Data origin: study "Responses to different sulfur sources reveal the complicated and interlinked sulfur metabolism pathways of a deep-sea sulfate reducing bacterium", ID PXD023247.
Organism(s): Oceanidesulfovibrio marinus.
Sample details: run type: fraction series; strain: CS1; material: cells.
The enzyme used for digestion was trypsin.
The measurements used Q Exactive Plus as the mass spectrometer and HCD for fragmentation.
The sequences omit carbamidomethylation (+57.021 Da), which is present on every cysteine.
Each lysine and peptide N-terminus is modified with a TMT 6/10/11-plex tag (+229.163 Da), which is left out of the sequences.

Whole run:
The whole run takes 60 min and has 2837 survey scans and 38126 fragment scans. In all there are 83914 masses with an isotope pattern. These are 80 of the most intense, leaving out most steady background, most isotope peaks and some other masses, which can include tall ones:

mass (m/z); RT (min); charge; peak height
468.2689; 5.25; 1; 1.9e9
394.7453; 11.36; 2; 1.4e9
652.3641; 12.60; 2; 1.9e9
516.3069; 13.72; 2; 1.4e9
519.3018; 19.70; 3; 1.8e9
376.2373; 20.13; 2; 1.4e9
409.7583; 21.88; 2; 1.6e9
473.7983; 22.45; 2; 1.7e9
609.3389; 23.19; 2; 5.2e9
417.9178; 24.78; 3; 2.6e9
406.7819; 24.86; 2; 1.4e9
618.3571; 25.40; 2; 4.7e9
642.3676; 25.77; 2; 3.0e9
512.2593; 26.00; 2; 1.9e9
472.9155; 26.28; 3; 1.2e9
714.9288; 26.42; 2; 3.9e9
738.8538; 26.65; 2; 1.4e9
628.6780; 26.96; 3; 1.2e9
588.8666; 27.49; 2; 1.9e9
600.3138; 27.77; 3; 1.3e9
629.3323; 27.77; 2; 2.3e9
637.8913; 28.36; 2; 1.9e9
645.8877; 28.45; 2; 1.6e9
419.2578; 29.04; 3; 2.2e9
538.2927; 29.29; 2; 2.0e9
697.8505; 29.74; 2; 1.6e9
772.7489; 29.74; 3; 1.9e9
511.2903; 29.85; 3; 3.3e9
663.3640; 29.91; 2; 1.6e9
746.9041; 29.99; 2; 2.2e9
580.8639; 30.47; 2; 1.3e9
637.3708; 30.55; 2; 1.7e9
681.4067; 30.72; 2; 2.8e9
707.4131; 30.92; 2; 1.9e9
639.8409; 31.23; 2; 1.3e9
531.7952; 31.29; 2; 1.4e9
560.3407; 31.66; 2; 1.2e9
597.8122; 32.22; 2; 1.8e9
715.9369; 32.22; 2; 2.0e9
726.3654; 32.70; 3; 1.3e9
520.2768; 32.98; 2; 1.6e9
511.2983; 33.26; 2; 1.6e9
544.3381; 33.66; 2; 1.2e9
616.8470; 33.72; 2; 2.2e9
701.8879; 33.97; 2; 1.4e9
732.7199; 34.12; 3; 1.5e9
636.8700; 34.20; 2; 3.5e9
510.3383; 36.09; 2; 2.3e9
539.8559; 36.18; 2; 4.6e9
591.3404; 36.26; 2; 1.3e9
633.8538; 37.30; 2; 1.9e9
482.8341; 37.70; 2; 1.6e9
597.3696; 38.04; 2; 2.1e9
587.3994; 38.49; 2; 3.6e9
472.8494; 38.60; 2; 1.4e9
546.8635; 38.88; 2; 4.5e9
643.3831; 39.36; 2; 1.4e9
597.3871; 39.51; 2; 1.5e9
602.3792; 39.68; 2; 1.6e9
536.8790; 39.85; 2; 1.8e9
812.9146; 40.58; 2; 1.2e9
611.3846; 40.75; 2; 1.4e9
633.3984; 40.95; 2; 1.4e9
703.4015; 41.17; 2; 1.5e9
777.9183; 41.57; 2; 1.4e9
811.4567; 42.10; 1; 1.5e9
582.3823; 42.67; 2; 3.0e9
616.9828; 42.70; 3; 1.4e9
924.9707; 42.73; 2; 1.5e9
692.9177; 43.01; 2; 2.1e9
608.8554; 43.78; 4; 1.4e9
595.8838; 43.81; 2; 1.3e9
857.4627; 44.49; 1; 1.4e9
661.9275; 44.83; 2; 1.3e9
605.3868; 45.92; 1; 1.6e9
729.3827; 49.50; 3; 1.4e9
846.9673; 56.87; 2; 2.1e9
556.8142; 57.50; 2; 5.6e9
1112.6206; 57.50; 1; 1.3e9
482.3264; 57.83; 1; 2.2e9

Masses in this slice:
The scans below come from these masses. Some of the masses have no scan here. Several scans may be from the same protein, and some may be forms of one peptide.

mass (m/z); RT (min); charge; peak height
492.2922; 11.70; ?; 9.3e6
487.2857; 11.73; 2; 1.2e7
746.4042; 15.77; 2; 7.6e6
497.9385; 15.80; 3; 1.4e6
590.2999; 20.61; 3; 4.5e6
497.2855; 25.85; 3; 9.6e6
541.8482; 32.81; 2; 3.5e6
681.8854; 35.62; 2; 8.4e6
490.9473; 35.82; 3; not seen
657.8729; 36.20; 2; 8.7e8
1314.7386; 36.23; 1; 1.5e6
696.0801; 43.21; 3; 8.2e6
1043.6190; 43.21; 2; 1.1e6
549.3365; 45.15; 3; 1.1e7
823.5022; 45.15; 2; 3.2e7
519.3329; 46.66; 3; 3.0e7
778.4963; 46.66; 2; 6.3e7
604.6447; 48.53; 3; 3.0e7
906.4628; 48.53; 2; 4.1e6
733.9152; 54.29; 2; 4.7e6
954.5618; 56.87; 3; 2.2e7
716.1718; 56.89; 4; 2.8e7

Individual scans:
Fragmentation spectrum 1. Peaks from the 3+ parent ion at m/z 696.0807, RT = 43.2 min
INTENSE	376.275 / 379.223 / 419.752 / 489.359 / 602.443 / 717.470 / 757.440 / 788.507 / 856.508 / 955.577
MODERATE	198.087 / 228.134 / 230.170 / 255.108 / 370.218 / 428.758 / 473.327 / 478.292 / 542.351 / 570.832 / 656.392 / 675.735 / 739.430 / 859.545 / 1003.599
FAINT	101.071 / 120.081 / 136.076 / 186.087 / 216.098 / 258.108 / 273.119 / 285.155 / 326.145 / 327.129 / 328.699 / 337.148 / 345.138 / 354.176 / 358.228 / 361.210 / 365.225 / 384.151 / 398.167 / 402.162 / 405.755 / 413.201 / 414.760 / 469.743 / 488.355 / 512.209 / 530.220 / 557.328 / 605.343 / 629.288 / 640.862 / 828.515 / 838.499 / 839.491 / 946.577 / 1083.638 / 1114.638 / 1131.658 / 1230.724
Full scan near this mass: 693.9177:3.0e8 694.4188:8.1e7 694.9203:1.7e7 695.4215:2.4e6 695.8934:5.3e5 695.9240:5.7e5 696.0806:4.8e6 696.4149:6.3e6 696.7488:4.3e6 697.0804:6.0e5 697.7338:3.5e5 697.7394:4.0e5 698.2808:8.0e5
Assignment: QAINTVVQGSAADIIK - 0.99
Source protein: DNA polymerase I (E8L03_15100, A0ABX6NIY4)
Fragment annotation:
376.275: y1
489.359: y2
602.443: y3
717.470: y4
788.507: y5
859.545: y6
946.577: y7
1003.599: y8
1131.658: y9
1230.724: y10
358.228: b1
542.351: b3
656.392: b4
757.440: b5
856.508: b6
955.577: b7
1083.638: b8
1114.638: y9-NH3
557.328: y9-H2O++
739.430: b5-H2O
838.499: b6-H2O
828.515: a6
186.087: int QG
198.087: int NT-H2O
216.098: int NT
228.134: int IN
255.108: int QGS-H2O
258.108: int AAD
273.119: int QGS
285.155: int VQG
345.138: int SAAD
101.071: immonium Q
230.170: cleaved tag

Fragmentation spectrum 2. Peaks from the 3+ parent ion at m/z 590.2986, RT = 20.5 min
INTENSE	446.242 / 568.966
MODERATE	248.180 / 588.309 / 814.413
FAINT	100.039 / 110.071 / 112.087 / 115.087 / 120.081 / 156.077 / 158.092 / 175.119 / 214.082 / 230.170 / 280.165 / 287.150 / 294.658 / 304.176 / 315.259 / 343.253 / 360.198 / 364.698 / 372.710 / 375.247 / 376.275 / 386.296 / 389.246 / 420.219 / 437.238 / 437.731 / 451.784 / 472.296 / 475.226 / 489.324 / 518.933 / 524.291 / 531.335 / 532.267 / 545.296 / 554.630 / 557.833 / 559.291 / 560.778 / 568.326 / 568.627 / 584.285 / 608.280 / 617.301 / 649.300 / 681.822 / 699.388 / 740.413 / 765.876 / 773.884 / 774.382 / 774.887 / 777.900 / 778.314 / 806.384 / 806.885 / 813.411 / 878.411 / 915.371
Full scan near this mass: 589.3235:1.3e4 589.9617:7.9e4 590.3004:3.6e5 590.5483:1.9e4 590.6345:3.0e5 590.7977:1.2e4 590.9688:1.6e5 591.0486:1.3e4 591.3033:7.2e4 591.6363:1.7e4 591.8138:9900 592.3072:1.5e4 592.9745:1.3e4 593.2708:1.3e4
Assignment: LESM(+15.99)GDFRPATSGR - 0.99
Source protein: Yip1 domain-containing protein (DQK91_00285, A0A6P1ZKS0)
Fragment annotation:
175.119: y1
420.219: y4
588.309: y6
294.658: y6++
372.710: y7++
446.242: y8++
532.267: y10++
649.300: y12++
343.253: b1
472.296: b2
878.411: b6
158.092: y1-NH3
437.238: y8-H2O++
437.731: y8-NH3++
617.301: y12-CH4SO++
699.388: b5-CH4SO
814.413: b6-CH4SO
315.259: a1
531.335: a3
568.966: parent-CH4SO+++
112.087: immonium R-NH3
120.081: immonium F
230.170: cleaved tag

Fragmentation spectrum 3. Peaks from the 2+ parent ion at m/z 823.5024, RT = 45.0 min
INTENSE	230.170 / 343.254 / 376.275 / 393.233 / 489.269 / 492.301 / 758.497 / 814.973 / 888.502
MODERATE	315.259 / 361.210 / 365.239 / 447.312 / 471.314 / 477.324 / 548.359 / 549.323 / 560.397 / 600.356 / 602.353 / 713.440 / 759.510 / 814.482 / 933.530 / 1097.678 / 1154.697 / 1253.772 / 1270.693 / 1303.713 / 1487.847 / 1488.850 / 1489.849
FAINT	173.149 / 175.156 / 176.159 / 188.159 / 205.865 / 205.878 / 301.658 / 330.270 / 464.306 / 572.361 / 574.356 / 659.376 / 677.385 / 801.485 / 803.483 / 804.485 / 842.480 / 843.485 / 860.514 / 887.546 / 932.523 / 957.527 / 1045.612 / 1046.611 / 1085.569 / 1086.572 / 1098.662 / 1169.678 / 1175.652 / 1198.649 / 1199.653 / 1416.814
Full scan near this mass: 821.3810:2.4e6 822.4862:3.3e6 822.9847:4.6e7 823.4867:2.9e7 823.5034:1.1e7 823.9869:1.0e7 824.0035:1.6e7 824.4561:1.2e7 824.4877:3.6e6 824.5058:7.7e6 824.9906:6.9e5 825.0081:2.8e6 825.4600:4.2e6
Assignment: YVGPLEPLATK - 0.99
Source protein: DNA polymerase I (E8L03_15100, A0ABX6NIY4)
Fragment annotation:
376.275: y1
477.324: y2
548.359: y3
758.497: y5
887.546: y6
1097.678: y8
1154.697: y9
1253.772: y10
393.233: b1
492.301: b2
549.323: b3
888.502: b6
1169.678: b9
365.239: a1
464.306: a2
230.170: cleaved tag

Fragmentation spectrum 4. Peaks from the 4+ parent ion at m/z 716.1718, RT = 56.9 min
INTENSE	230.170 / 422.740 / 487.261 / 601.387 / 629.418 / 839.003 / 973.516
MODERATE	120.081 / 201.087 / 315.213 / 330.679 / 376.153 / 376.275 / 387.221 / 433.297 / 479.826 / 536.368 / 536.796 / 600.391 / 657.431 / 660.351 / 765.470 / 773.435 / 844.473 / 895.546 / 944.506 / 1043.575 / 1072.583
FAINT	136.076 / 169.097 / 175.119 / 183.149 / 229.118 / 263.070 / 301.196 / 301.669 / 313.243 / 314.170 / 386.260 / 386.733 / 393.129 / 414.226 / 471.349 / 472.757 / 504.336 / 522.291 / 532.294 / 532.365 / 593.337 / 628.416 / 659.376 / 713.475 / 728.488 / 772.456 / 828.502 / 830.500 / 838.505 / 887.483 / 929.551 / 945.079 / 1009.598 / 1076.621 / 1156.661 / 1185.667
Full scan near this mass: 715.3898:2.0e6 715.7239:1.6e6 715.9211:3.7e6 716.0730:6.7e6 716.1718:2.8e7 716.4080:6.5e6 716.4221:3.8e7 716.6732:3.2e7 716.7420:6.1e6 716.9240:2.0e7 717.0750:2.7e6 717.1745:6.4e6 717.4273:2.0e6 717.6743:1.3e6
Assignment: SSQQLAEVLFTDLELKPAGK - 0.99
Source protein: DNA polymerase I (E8L03_15100, A0ABX6NIY4)
Fragment annotation:
376.275: y1
433.297: y2
504.336: y3
601.387: y4
301.196: y4++
479.826: y5++
536.368: y6++
657.431: y8++
765.470: y10++
839.003: y11++
895.546: y12++
945.079: y13++
1009.598: y14++
532.294: b3
660.351: b4
773.435: b5
844.473: b6
973.516: b7
1072.583: b8
1185.667: b9
169.097: int PA
201.087: int AE
229.118: int EV
314.170: int LAE
471.349: int LK
600.391: int ELK
713.475: int LELK
120.081: immonium F
230.170: cleaved tag
Probable second peptide in the scan: AGIGMLDGVLDM(+15.99)VPGVK, charge 3, m/z 716.07; its peaks: y3 532.365, y4 629.418, b5 659.376, y5 728.488, b6 772.456, b7 887.483, b8 944.506, b9 1043.575, b10 1156.661

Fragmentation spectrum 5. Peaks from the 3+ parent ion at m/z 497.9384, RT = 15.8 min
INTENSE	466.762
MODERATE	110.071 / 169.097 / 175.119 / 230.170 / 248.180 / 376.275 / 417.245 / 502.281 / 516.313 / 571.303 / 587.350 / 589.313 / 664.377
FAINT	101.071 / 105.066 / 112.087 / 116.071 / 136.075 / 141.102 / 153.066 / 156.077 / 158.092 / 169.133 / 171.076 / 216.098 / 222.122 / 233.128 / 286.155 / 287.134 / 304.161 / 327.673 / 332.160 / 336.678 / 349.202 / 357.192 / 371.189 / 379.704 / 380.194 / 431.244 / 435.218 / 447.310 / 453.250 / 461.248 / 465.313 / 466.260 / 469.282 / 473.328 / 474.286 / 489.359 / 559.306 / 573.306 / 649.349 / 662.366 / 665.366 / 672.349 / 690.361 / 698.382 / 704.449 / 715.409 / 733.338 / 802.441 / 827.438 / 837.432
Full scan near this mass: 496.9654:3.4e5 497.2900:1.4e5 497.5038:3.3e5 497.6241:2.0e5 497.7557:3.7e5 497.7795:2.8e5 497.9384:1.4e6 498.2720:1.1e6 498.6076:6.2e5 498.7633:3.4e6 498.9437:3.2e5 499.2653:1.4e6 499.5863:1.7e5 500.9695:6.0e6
Assignment: GGSASTSQAVLER - 0.99
Source protein: DNA polymerase I (E8L03_15100, A0ABX6NIY4)
Fragment annotation:
175.119: y1
304.161: y2
417.245: y3
516.313: y4
587.350: y5
715.409: y6
802.441: y7
431.244: b3
502.281: b4
589.313: b5
690.361: b6
158.092: y1-NH3
287.134: y2-NH3
698.382: y6-NH3
349.202: y6-H2O++
571.303: b5-H2O
672.349: b6-H2O
474.286: a4
662.366: a6
216.098: int GSA
101.071: immonium Q
112.087: immonium R-NH3
230.170: cleaved tag

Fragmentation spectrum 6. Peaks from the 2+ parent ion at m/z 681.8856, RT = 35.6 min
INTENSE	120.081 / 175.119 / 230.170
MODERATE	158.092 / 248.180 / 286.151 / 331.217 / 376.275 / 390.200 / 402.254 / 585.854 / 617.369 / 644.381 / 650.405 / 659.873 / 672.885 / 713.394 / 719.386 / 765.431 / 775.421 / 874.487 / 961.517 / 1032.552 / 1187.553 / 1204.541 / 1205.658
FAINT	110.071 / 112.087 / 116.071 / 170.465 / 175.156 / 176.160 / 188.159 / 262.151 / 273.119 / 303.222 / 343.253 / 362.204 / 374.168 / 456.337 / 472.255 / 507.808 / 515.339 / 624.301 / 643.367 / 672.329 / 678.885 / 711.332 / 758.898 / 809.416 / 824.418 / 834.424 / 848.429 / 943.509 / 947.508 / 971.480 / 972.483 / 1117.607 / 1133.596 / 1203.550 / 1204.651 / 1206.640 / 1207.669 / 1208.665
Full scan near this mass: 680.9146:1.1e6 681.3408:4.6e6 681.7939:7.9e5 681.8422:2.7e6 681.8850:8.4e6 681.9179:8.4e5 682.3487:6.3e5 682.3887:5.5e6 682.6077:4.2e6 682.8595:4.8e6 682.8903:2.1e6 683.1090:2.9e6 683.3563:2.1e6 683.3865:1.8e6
Assignment: TALEMVSVGAR - 0.99
Source protein: Uncharacterized protein (DQK91_08610, A0A6P1ZKN3)
Fragment annotation:
175.119: y1
719.386: y7
848.429: y8
1032.552: y10
331.217: b1
402.254: b2
515.339: b3
644.381: b4
775.421: b5
874.487: b6
961.517: b7
1117.607: b9
158.092: y1-NH3
286.151: y3-NH3
472.255: y5-NH3
943.509: b7-H2O
303.222: a1
112.087: immonium R-NH3
230.170: cleaved tag
Probable second peptide in the scan: CYASLFTDR, charge 2, m/z 681.34; its peaks: b3 624.301, b4 711.332, y7 809.416, b5 824.418, b6 971.480, y8 972.483, b8 1187.553

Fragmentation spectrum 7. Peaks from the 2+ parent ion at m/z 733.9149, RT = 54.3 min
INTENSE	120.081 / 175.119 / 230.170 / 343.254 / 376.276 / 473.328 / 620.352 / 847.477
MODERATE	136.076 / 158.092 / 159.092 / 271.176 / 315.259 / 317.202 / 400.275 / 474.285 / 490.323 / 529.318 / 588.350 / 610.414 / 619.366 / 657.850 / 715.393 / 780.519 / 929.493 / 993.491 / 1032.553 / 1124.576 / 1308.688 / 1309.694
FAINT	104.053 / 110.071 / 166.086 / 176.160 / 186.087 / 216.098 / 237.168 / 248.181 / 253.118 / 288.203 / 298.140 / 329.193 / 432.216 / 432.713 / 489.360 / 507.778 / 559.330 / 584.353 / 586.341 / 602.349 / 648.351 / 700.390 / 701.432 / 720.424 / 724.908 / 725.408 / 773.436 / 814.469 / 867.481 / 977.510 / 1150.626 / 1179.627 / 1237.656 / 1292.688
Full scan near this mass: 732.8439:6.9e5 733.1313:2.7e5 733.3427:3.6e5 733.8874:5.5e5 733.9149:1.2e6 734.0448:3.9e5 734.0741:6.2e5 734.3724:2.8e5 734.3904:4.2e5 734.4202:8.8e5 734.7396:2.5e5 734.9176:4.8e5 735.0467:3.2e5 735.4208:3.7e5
Assignment: LFELDQGFLR - 0.99
Source protein: Molybdenum-pterin-binding protein (DQK91_11315, A0A6P1ZGM8)
Fragment annotation:
175.119: y1
288.203: y2
620.352: y5
977.510: y8
1124.576: y9
343.254: b1
490.323: b2
619.366: b3
847.477: b5
1032.553: b7
1179.627: b8
158.092: y1-NH3
271.176: y2-NH3
474.285: y4-H2O
315.259: a1
724.908: parent-H2O++
725.408: parent-NH3++
186.087: int QG
120.081: immonium F
230.170: cleaved tag

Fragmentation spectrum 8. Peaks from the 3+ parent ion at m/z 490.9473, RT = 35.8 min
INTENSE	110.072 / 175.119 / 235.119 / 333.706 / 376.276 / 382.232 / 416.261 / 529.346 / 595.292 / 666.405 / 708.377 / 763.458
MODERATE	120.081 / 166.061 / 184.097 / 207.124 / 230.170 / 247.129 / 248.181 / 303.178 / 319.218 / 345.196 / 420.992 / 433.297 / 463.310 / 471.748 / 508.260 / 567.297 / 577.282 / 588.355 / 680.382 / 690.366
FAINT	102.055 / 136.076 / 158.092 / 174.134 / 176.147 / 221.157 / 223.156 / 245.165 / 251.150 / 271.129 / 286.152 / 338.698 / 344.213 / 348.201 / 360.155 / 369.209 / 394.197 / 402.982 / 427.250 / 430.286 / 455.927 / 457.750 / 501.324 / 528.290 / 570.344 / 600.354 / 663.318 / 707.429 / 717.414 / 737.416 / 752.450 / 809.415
Assignment: DYSLPHLLQR - 0.99
Source protein: DNA polymerase I (E8L03_15100, A0ABX6NIY4)
Fragment annotation:
175.119: y1
303.178: y2
416.261: y3
529.346: y4
666.405: y5
333.706: y5++
763.458: y6
382.232: y6++
345.196: b1
508.260: b2
595.292: b3
708.377: b4
471.748: b6++
528.290: b7++
158.092: y1-NH3
286.152: y2-NH3
577.282: b3-H2O
690.366: b4-H2O
567.297: a3
680.382: a4
207.124: int PH-CO
223.156: int HL-CO
235.119: int PH
251.150: int HL
348.201: int LPH
110.072: immonium H
136.076: immonium Y
230.170: cleaved tag

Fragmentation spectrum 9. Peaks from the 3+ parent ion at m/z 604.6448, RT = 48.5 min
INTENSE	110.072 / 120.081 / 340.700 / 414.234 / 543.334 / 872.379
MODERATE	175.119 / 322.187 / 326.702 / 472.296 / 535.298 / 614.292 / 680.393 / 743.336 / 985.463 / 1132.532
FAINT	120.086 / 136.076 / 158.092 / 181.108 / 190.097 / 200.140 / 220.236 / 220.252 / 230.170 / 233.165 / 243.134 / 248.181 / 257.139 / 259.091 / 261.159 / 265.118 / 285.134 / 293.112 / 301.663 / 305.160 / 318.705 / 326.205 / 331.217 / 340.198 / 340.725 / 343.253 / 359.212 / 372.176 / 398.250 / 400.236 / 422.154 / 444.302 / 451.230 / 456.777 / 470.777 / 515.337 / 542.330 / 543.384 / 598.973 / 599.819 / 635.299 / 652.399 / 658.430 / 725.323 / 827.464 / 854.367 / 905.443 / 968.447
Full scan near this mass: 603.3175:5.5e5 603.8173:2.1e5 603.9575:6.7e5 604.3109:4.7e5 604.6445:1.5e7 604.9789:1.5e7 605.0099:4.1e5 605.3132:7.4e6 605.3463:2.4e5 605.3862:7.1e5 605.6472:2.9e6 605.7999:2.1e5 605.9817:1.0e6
Assignment: ELAHFLEEYEFR - 0.99
Source protein: DNA polymerase I (E8L03_15100, A0ABX6NIY4)
Fragment annotation:
175.119: y1
322.187: y2
451.230: y3
614.292: y4
743.336: y5
372.176: y5++
872.379: y6
985.463: y7
1132.532: y8
635.299: y9++
359.212: b1
472.296: b2
543.334: b3
680.393: b4
340.700: b4++
827.464: b5
414.234: b5++
470.777: b6++
535.298: b7++
599.819: b8++
158.092: y1-NH3
305.160: y2-NH3
725.323: y5-H2O
854.367: y6-H2O
331.217: a1
444.302: a2
515.337: a3
652.399: a4
598.973: parent-NH3+++
233.165: int FL-CO
243.134: int LE
257.139: int HF-CO
259.091: int EE
261.159: int FL
265.118: int EY-CO
285.134: int HF
293.112: int EY
422.154: int EEY
110.072: immonium H
120.081: immonium F
136.076: immonium Y
230.170: cleaved tag

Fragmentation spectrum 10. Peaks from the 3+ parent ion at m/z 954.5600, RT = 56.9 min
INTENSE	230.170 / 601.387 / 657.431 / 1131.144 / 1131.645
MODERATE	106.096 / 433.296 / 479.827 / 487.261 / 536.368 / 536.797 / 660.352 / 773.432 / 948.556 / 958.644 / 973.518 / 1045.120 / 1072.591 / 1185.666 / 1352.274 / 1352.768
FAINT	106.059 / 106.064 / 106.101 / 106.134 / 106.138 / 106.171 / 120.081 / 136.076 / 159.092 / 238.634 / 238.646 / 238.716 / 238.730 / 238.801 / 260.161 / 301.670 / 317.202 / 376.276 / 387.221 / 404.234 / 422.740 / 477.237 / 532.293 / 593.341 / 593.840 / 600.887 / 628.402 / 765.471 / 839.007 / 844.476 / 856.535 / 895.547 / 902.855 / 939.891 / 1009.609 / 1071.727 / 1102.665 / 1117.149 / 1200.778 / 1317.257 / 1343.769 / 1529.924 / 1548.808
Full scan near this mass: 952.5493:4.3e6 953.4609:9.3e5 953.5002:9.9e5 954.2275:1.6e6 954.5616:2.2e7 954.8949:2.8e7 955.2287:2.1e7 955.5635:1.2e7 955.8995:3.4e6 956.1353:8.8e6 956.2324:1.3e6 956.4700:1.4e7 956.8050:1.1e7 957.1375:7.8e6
Same neutral mass as scan 4, in a different charge state and at about the same time. The peaks in common include that scan's y4, y5++, y6++, y8++, y10++, y11++, y12++ and y14++.
Assignment: SSQQLAEVLFTDLELKPAGK - 0.99
Source protein: DNA polymerase I (E8L03_15100, A0ABX6NIY4)
Fragment annotation:
376.276: y1
433.296: y2
601.387: y4
958.644: y5
479.827: y5++
1071.727: y6
536.368: y6++
1200.778: y7
600.887: y7++
657.431: y8++
1529.924: y10
765.471: y10++
839.007: y11++
895.547: y12++
1009.609: y14++
1045.120: y15++
317.202: b1
404.234: b2
532.293: b3
660.352: b4
773.432: b5
844.476: b6
973.518: b7
1072.591: b8
1185.666: b9
1548.808: b12
1131.144: b16++
948.556: parent-H2O+++
477.237: int LFTD
120.081: immonium F
230.170: cleaved tag
1131.645: b16++ isotope

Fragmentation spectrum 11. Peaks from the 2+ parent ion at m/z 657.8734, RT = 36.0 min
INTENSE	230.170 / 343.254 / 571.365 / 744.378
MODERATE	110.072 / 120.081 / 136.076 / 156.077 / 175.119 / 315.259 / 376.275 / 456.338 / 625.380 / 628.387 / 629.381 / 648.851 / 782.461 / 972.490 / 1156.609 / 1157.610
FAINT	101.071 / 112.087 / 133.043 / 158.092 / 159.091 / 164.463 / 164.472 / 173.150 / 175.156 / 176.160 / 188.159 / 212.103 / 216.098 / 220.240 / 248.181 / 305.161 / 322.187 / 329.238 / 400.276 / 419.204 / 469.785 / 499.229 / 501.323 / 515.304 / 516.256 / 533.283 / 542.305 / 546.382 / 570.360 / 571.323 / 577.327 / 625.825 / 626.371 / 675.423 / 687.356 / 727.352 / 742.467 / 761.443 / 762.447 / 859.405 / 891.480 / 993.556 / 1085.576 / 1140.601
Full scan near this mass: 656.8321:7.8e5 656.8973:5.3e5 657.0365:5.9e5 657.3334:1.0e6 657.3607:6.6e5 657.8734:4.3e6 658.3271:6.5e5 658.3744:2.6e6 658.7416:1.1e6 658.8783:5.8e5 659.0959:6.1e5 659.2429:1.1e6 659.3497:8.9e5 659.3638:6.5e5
Assignment: ILDGPGPNFR - 0.99
Source protein: DNA polymerase I (E8L03_15100, A0ABX6NIY4)
Fragment annotation:
175.119: y1
322.187: y2
533.283: y4
687.356: y6
744.378: y7
859.405: y8
972.490: y9
343.254: b1
456.338: b2
571.365: b3
628.387: b4
782.461: b6
993.556: b8
158.092: y1-NH3
305.161: y2-NH3
419.204: y3-NH3
516.256: y4-NH3
727.352: y7-NH3
315.259: a1
212.103: int PN
112.087: immonium R-NH3
120.081: immonium F
230.170: cleaved tag

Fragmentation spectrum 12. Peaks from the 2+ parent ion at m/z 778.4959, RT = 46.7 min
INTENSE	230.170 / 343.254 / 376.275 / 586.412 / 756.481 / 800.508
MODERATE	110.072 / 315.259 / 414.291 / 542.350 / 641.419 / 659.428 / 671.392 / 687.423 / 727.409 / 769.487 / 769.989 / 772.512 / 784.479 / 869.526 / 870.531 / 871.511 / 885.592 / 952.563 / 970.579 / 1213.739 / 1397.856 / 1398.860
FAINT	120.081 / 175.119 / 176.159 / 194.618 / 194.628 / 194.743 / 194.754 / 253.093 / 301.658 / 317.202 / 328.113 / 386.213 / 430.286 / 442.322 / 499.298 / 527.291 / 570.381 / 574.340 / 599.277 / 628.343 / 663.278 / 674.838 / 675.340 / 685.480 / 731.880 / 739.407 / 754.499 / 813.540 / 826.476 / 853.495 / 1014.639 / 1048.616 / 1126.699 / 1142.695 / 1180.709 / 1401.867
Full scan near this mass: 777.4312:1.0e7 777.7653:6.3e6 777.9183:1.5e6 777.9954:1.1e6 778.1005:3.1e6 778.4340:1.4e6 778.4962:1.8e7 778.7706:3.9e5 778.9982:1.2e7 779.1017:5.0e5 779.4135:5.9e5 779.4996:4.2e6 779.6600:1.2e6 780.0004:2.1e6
Assignment: LAQELSVPLK - 0.99
Source protein: DNA polymerase I (E8L03_15100, A0ABX6NIY4)
Fragment annotation:
376.275: y1
586.412: y3
685.480: y4
772.512: y5
885.592: y6
1014.639: y7
1142.695: y8
1213.739: y9
343.254: b1
414.291: b2
542.350: b3
671.392: b4
784.479: b5
871.511: b6
970.579: b7
1180.709: b9
754.499: y5-H2O
853.495: b6-H2O
952.563: b7-H2O
315.259: a1
756.481: a5
769.487: parent-H2O++
230.170: cleaved tag
769.989: parent-H2O++ isotope

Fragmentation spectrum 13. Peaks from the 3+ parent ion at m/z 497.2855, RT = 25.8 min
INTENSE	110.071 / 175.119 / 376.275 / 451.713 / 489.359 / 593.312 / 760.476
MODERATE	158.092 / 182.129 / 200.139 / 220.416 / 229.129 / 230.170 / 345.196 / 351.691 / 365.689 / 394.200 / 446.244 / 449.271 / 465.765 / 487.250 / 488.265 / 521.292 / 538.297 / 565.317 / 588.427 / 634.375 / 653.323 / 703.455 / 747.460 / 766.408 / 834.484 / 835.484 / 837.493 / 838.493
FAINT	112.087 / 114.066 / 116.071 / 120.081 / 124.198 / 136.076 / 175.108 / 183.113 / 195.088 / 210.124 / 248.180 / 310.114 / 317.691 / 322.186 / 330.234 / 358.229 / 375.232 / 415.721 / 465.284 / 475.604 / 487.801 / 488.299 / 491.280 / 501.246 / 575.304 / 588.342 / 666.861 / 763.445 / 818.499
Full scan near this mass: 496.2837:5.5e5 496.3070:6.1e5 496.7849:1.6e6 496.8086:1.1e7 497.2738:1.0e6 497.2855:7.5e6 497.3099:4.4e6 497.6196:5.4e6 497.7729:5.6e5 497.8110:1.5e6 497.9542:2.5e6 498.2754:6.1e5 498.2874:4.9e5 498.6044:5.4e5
Assignment: N(+0.98)TFHGDVIK - 0.99
Source protein: Molybdenum-pterin-binding protein (DQK91_11315, A0A6P1ZGM8)
Fragment annotation:
376.275: y1
489.359: y2
588.427: y3
703.455: y4
760.476: y5
449.271: y6++
345.196: b1
446.244: b2
593.312: b3
365.689: b4++
394.200: b5++
451.713: b6++
501.246: b7++
575.304: b3-H2O
565.317: a3
491.280: parent-H2O+++
195.088: int HG
310.114: int HGD
110.071: immonium H
120.081: immonium F
230.170: cleaved tag

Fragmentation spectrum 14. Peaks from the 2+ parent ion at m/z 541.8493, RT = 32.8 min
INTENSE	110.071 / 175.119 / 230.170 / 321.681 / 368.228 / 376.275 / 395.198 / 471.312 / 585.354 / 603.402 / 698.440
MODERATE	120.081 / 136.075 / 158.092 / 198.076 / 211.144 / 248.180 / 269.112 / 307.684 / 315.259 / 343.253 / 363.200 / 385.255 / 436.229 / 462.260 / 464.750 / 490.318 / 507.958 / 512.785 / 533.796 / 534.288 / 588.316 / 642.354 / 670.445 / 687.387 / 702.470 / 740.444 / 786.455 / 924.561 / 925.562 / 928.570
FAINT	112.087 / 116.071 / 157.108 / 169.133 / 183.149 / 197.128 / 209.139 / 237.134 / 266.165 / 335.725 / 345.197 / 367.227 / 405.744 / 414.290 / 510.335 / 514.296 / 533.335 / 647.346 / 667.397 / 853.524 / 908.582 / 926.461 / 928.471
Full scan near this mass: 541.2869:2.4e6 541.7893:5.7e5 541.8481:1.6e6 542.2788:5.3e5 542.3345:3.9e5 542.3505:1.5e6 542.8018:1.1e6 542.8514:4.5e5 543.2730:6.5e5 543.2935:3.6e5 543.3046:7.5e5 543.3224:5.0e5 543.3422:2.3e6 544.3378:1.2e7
Assignment: LQNIPIR - 0.90
Source protein: DNA polymerase I (E8L03_15100, A0ABX6NIY4)
Fragment annotation:
175.119: y1
385.255: y3
740.444: y6
343.253: b1
471.312: b2
585.354: b3
698.440: b4
908.582: b6
157.108: y1-H2O
158.092: y1-NH3
368.228: y3-NH3
315.259: a1
670.445: a4
533.335: parent-NH3++
112.087: immonium R-NH3
230.170: cleaved tag

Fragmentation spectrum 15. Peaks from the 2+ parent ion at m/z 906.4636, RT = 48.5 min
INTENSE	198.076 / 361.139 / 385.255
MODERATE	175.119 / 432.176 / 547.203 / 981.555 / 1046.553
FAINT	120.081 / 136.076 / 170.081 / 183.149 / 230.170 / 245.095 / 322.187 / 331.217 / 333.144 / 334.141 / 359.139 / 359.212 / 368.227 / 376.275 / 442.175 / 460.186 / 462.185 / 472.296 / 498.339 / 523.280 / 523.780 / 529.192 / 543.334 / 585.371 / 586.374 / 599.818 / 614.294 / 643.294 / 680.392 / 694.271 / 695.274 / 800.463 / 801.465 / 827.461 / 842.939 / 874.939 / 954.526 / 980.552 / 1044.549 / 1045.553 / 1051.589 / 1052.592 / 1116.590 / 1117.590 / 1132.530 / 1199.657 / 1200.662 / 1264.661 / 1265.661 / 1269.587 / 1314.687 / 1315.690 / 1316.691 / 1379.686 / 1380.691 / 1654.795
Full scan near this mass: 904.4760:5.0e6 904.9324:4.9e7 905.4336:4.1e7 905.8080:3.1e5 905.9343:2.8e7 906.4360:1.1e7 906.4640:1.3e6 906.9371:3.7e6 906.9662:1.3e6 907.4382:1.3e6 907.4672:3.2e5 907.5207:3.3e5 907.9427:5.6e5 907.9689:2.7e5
Same neutral mass as scan 9, in a different charge state and at about the same time. Recurring here: that scan's b3, b4, b5, b8++, y1, y2, y4 and y8.
Assignment: ELAHFLEEYEFR - 0.90
Source protein: DNA polymerase I (E8L03_15100, A0ABX6NIY4)
Fragment annotation:
175.119: y1
322.187: y2
614.294: y4
1132.530: y8
1269.587: y9
359.212: b1
472.296: b2
543.334: b3
680.392: b4
827.461: b5
599.818: b8++
331.217: a1
120.081: immonium F
136.076: immonium Y
230.170: cleaved tag

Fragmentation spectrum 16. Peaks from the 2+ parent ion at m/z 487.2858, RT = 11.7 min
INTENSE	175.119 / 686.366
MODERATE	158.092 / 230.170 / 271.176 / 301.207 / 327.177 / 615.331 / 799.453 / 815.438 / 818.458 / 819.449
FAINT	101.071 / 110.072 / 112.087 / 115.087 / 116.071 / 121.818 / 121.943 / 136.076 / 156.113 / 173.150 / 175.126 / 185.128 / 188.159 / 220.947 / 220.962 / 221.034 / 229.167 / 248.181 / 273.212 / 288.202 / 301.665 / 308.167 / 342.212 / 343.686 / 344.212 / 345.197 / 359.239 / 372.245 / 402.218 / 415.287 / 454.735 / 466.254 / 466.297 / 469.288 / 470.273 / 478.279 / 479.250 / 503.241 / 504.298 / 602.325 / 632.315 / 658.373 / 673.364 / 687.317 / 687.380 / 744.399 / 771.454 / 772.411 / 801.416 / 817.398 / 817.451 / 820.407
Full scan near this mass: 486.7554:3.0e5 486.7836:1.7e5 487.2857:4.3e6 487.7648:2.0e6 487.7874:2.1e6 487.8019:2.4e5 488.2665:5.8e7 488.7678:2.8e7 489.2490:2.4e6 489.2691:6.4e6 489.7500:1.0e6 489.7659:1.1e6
Assignment: AADQALR - 0.95
Source protein: Sigma-54-dependent Fis family transcriptional regulator (E8L03_20155, A0ABX6NMZ3)
Fragment annotation:
175.119: y1
288.202: y2
359.239: y3
602.325: y5
301.665: y5++
673.364: y6
301.207: b1
372.245: b2
615.331: b4
686.366: b5
799.453: b6
158.092: y1-NH3
271.176: y2-NH3
342.212: y3-NH3
469.288: y4-H2O
470.273: y4-NH3
273.212: a1
658.373: a5
771.454: a6
478.279: parent-H2O++
185.128: int AL
101.071: immonium Q
112.087: immonium R-NH3
230.170: cleaved tag

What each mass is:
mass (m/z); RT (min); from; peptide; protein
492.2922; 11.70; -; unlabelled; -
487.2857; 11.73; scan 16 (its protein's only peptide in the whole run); AADQALR; Sigma-54-dependent Fis family transcriptional regulator (A0ABX6NMZ3) (rests on one peptide)
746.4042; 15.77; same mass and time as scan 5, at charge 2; GGSASTSQAVLER; DNA polymerase I (A0ABX6NIY4)
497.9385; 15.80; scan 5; GGSASTSQAVLER; DNA polymerase I (A0ABX6NIY4)
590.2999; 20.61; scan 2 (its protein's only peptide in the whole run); LESM(+15.99)GDFRPATSGR; Yip1 domain-containing protein (A0A6P1ZKS0) (rests on one peptide)
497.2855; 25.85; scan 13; N(+0.98)TFHGDVIK; Molybdenum-pterin-binding protein (A0A6P1ZGM8)
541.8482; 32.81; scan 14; LQNIPIR; DNA polymerase I (A0ABX6NIY4)
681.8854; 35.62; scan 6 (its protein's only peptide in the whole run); TALEMVSVGAR; Uncharacterized protein (A0A6P1ZKN3) (rests on one peptide)
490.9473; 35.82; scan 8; DYSLPHLLQR; DNA polymerase I (A0ABX6NIY4)
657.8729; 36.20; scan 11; ILDGPGPNFR; DNA polymerase I (A0ABX6NIY4)
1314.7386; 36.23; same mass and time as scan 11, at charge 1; ILDGPGPNFR; DNA polymerase I (A0ABX6NIY4)
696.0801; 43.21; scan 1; QAINTVVQGSAADIIK; DNA polymerase I (A0ABX6NIY4)
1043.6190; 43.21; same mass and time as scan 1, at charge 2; QAINTVVQGSAADIIK; DNA polymerase I (A0ABX6NIY4)
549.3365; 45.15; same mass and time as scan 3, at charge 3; YVGPLEPLATK; DNA polymerase I (A0ABX6NIY4)
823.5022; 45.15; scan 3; YVGPLEPLATK; DNA polymerase I (A0ABX6NIY4)
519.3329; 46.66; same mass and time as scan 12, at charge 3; LAQELSVPLK; DNA polymerase I (A0ABX6NIY4)
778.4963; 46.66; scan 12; LAQELSVPLK; DNA polymerase I (A0ABX6NIY4)
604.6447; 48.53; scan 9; ELAHFLEEYEFR; DNA polymerase I (A0ABX6NIY4)
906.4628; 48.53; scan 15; ELAHFLEEYEFR; DNA polymerase I (A0ABX6NIY4)
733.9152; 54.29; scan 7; LFELDQGFLR; Molybdenum-pterin-binding protein (A0A6P1ZGM8)
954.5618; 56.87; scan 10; SSQQLAEVLFTDLELKPAGK; DNA polymerase I (A0ABX6NIY4)
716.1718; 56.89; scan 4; SSQQLAEVLFTDLELKPAGK; DNA polymerase I (A0ABX6NIY4)

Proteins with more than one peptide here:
- Scans 1, 3, 4, 5, 8, 9, 10, 11, 12, 14 and 15: 9 peptides of DNA polymerase I (E8L03_15100, A0ABX6NIY4). These scans cover residues 66-75, 275-286, 362-372, 418-427, 519-538, 541-553, 613-619, 710-719 and 779-794 of its 871 residues.
- Scans 7 and 13: 2 peptides of Molybdenum-pterin-binding protein (DQK91_11315, A0A6P1ZGM8). These scans cover residues 163-172 and 255-263 of its 387 residues.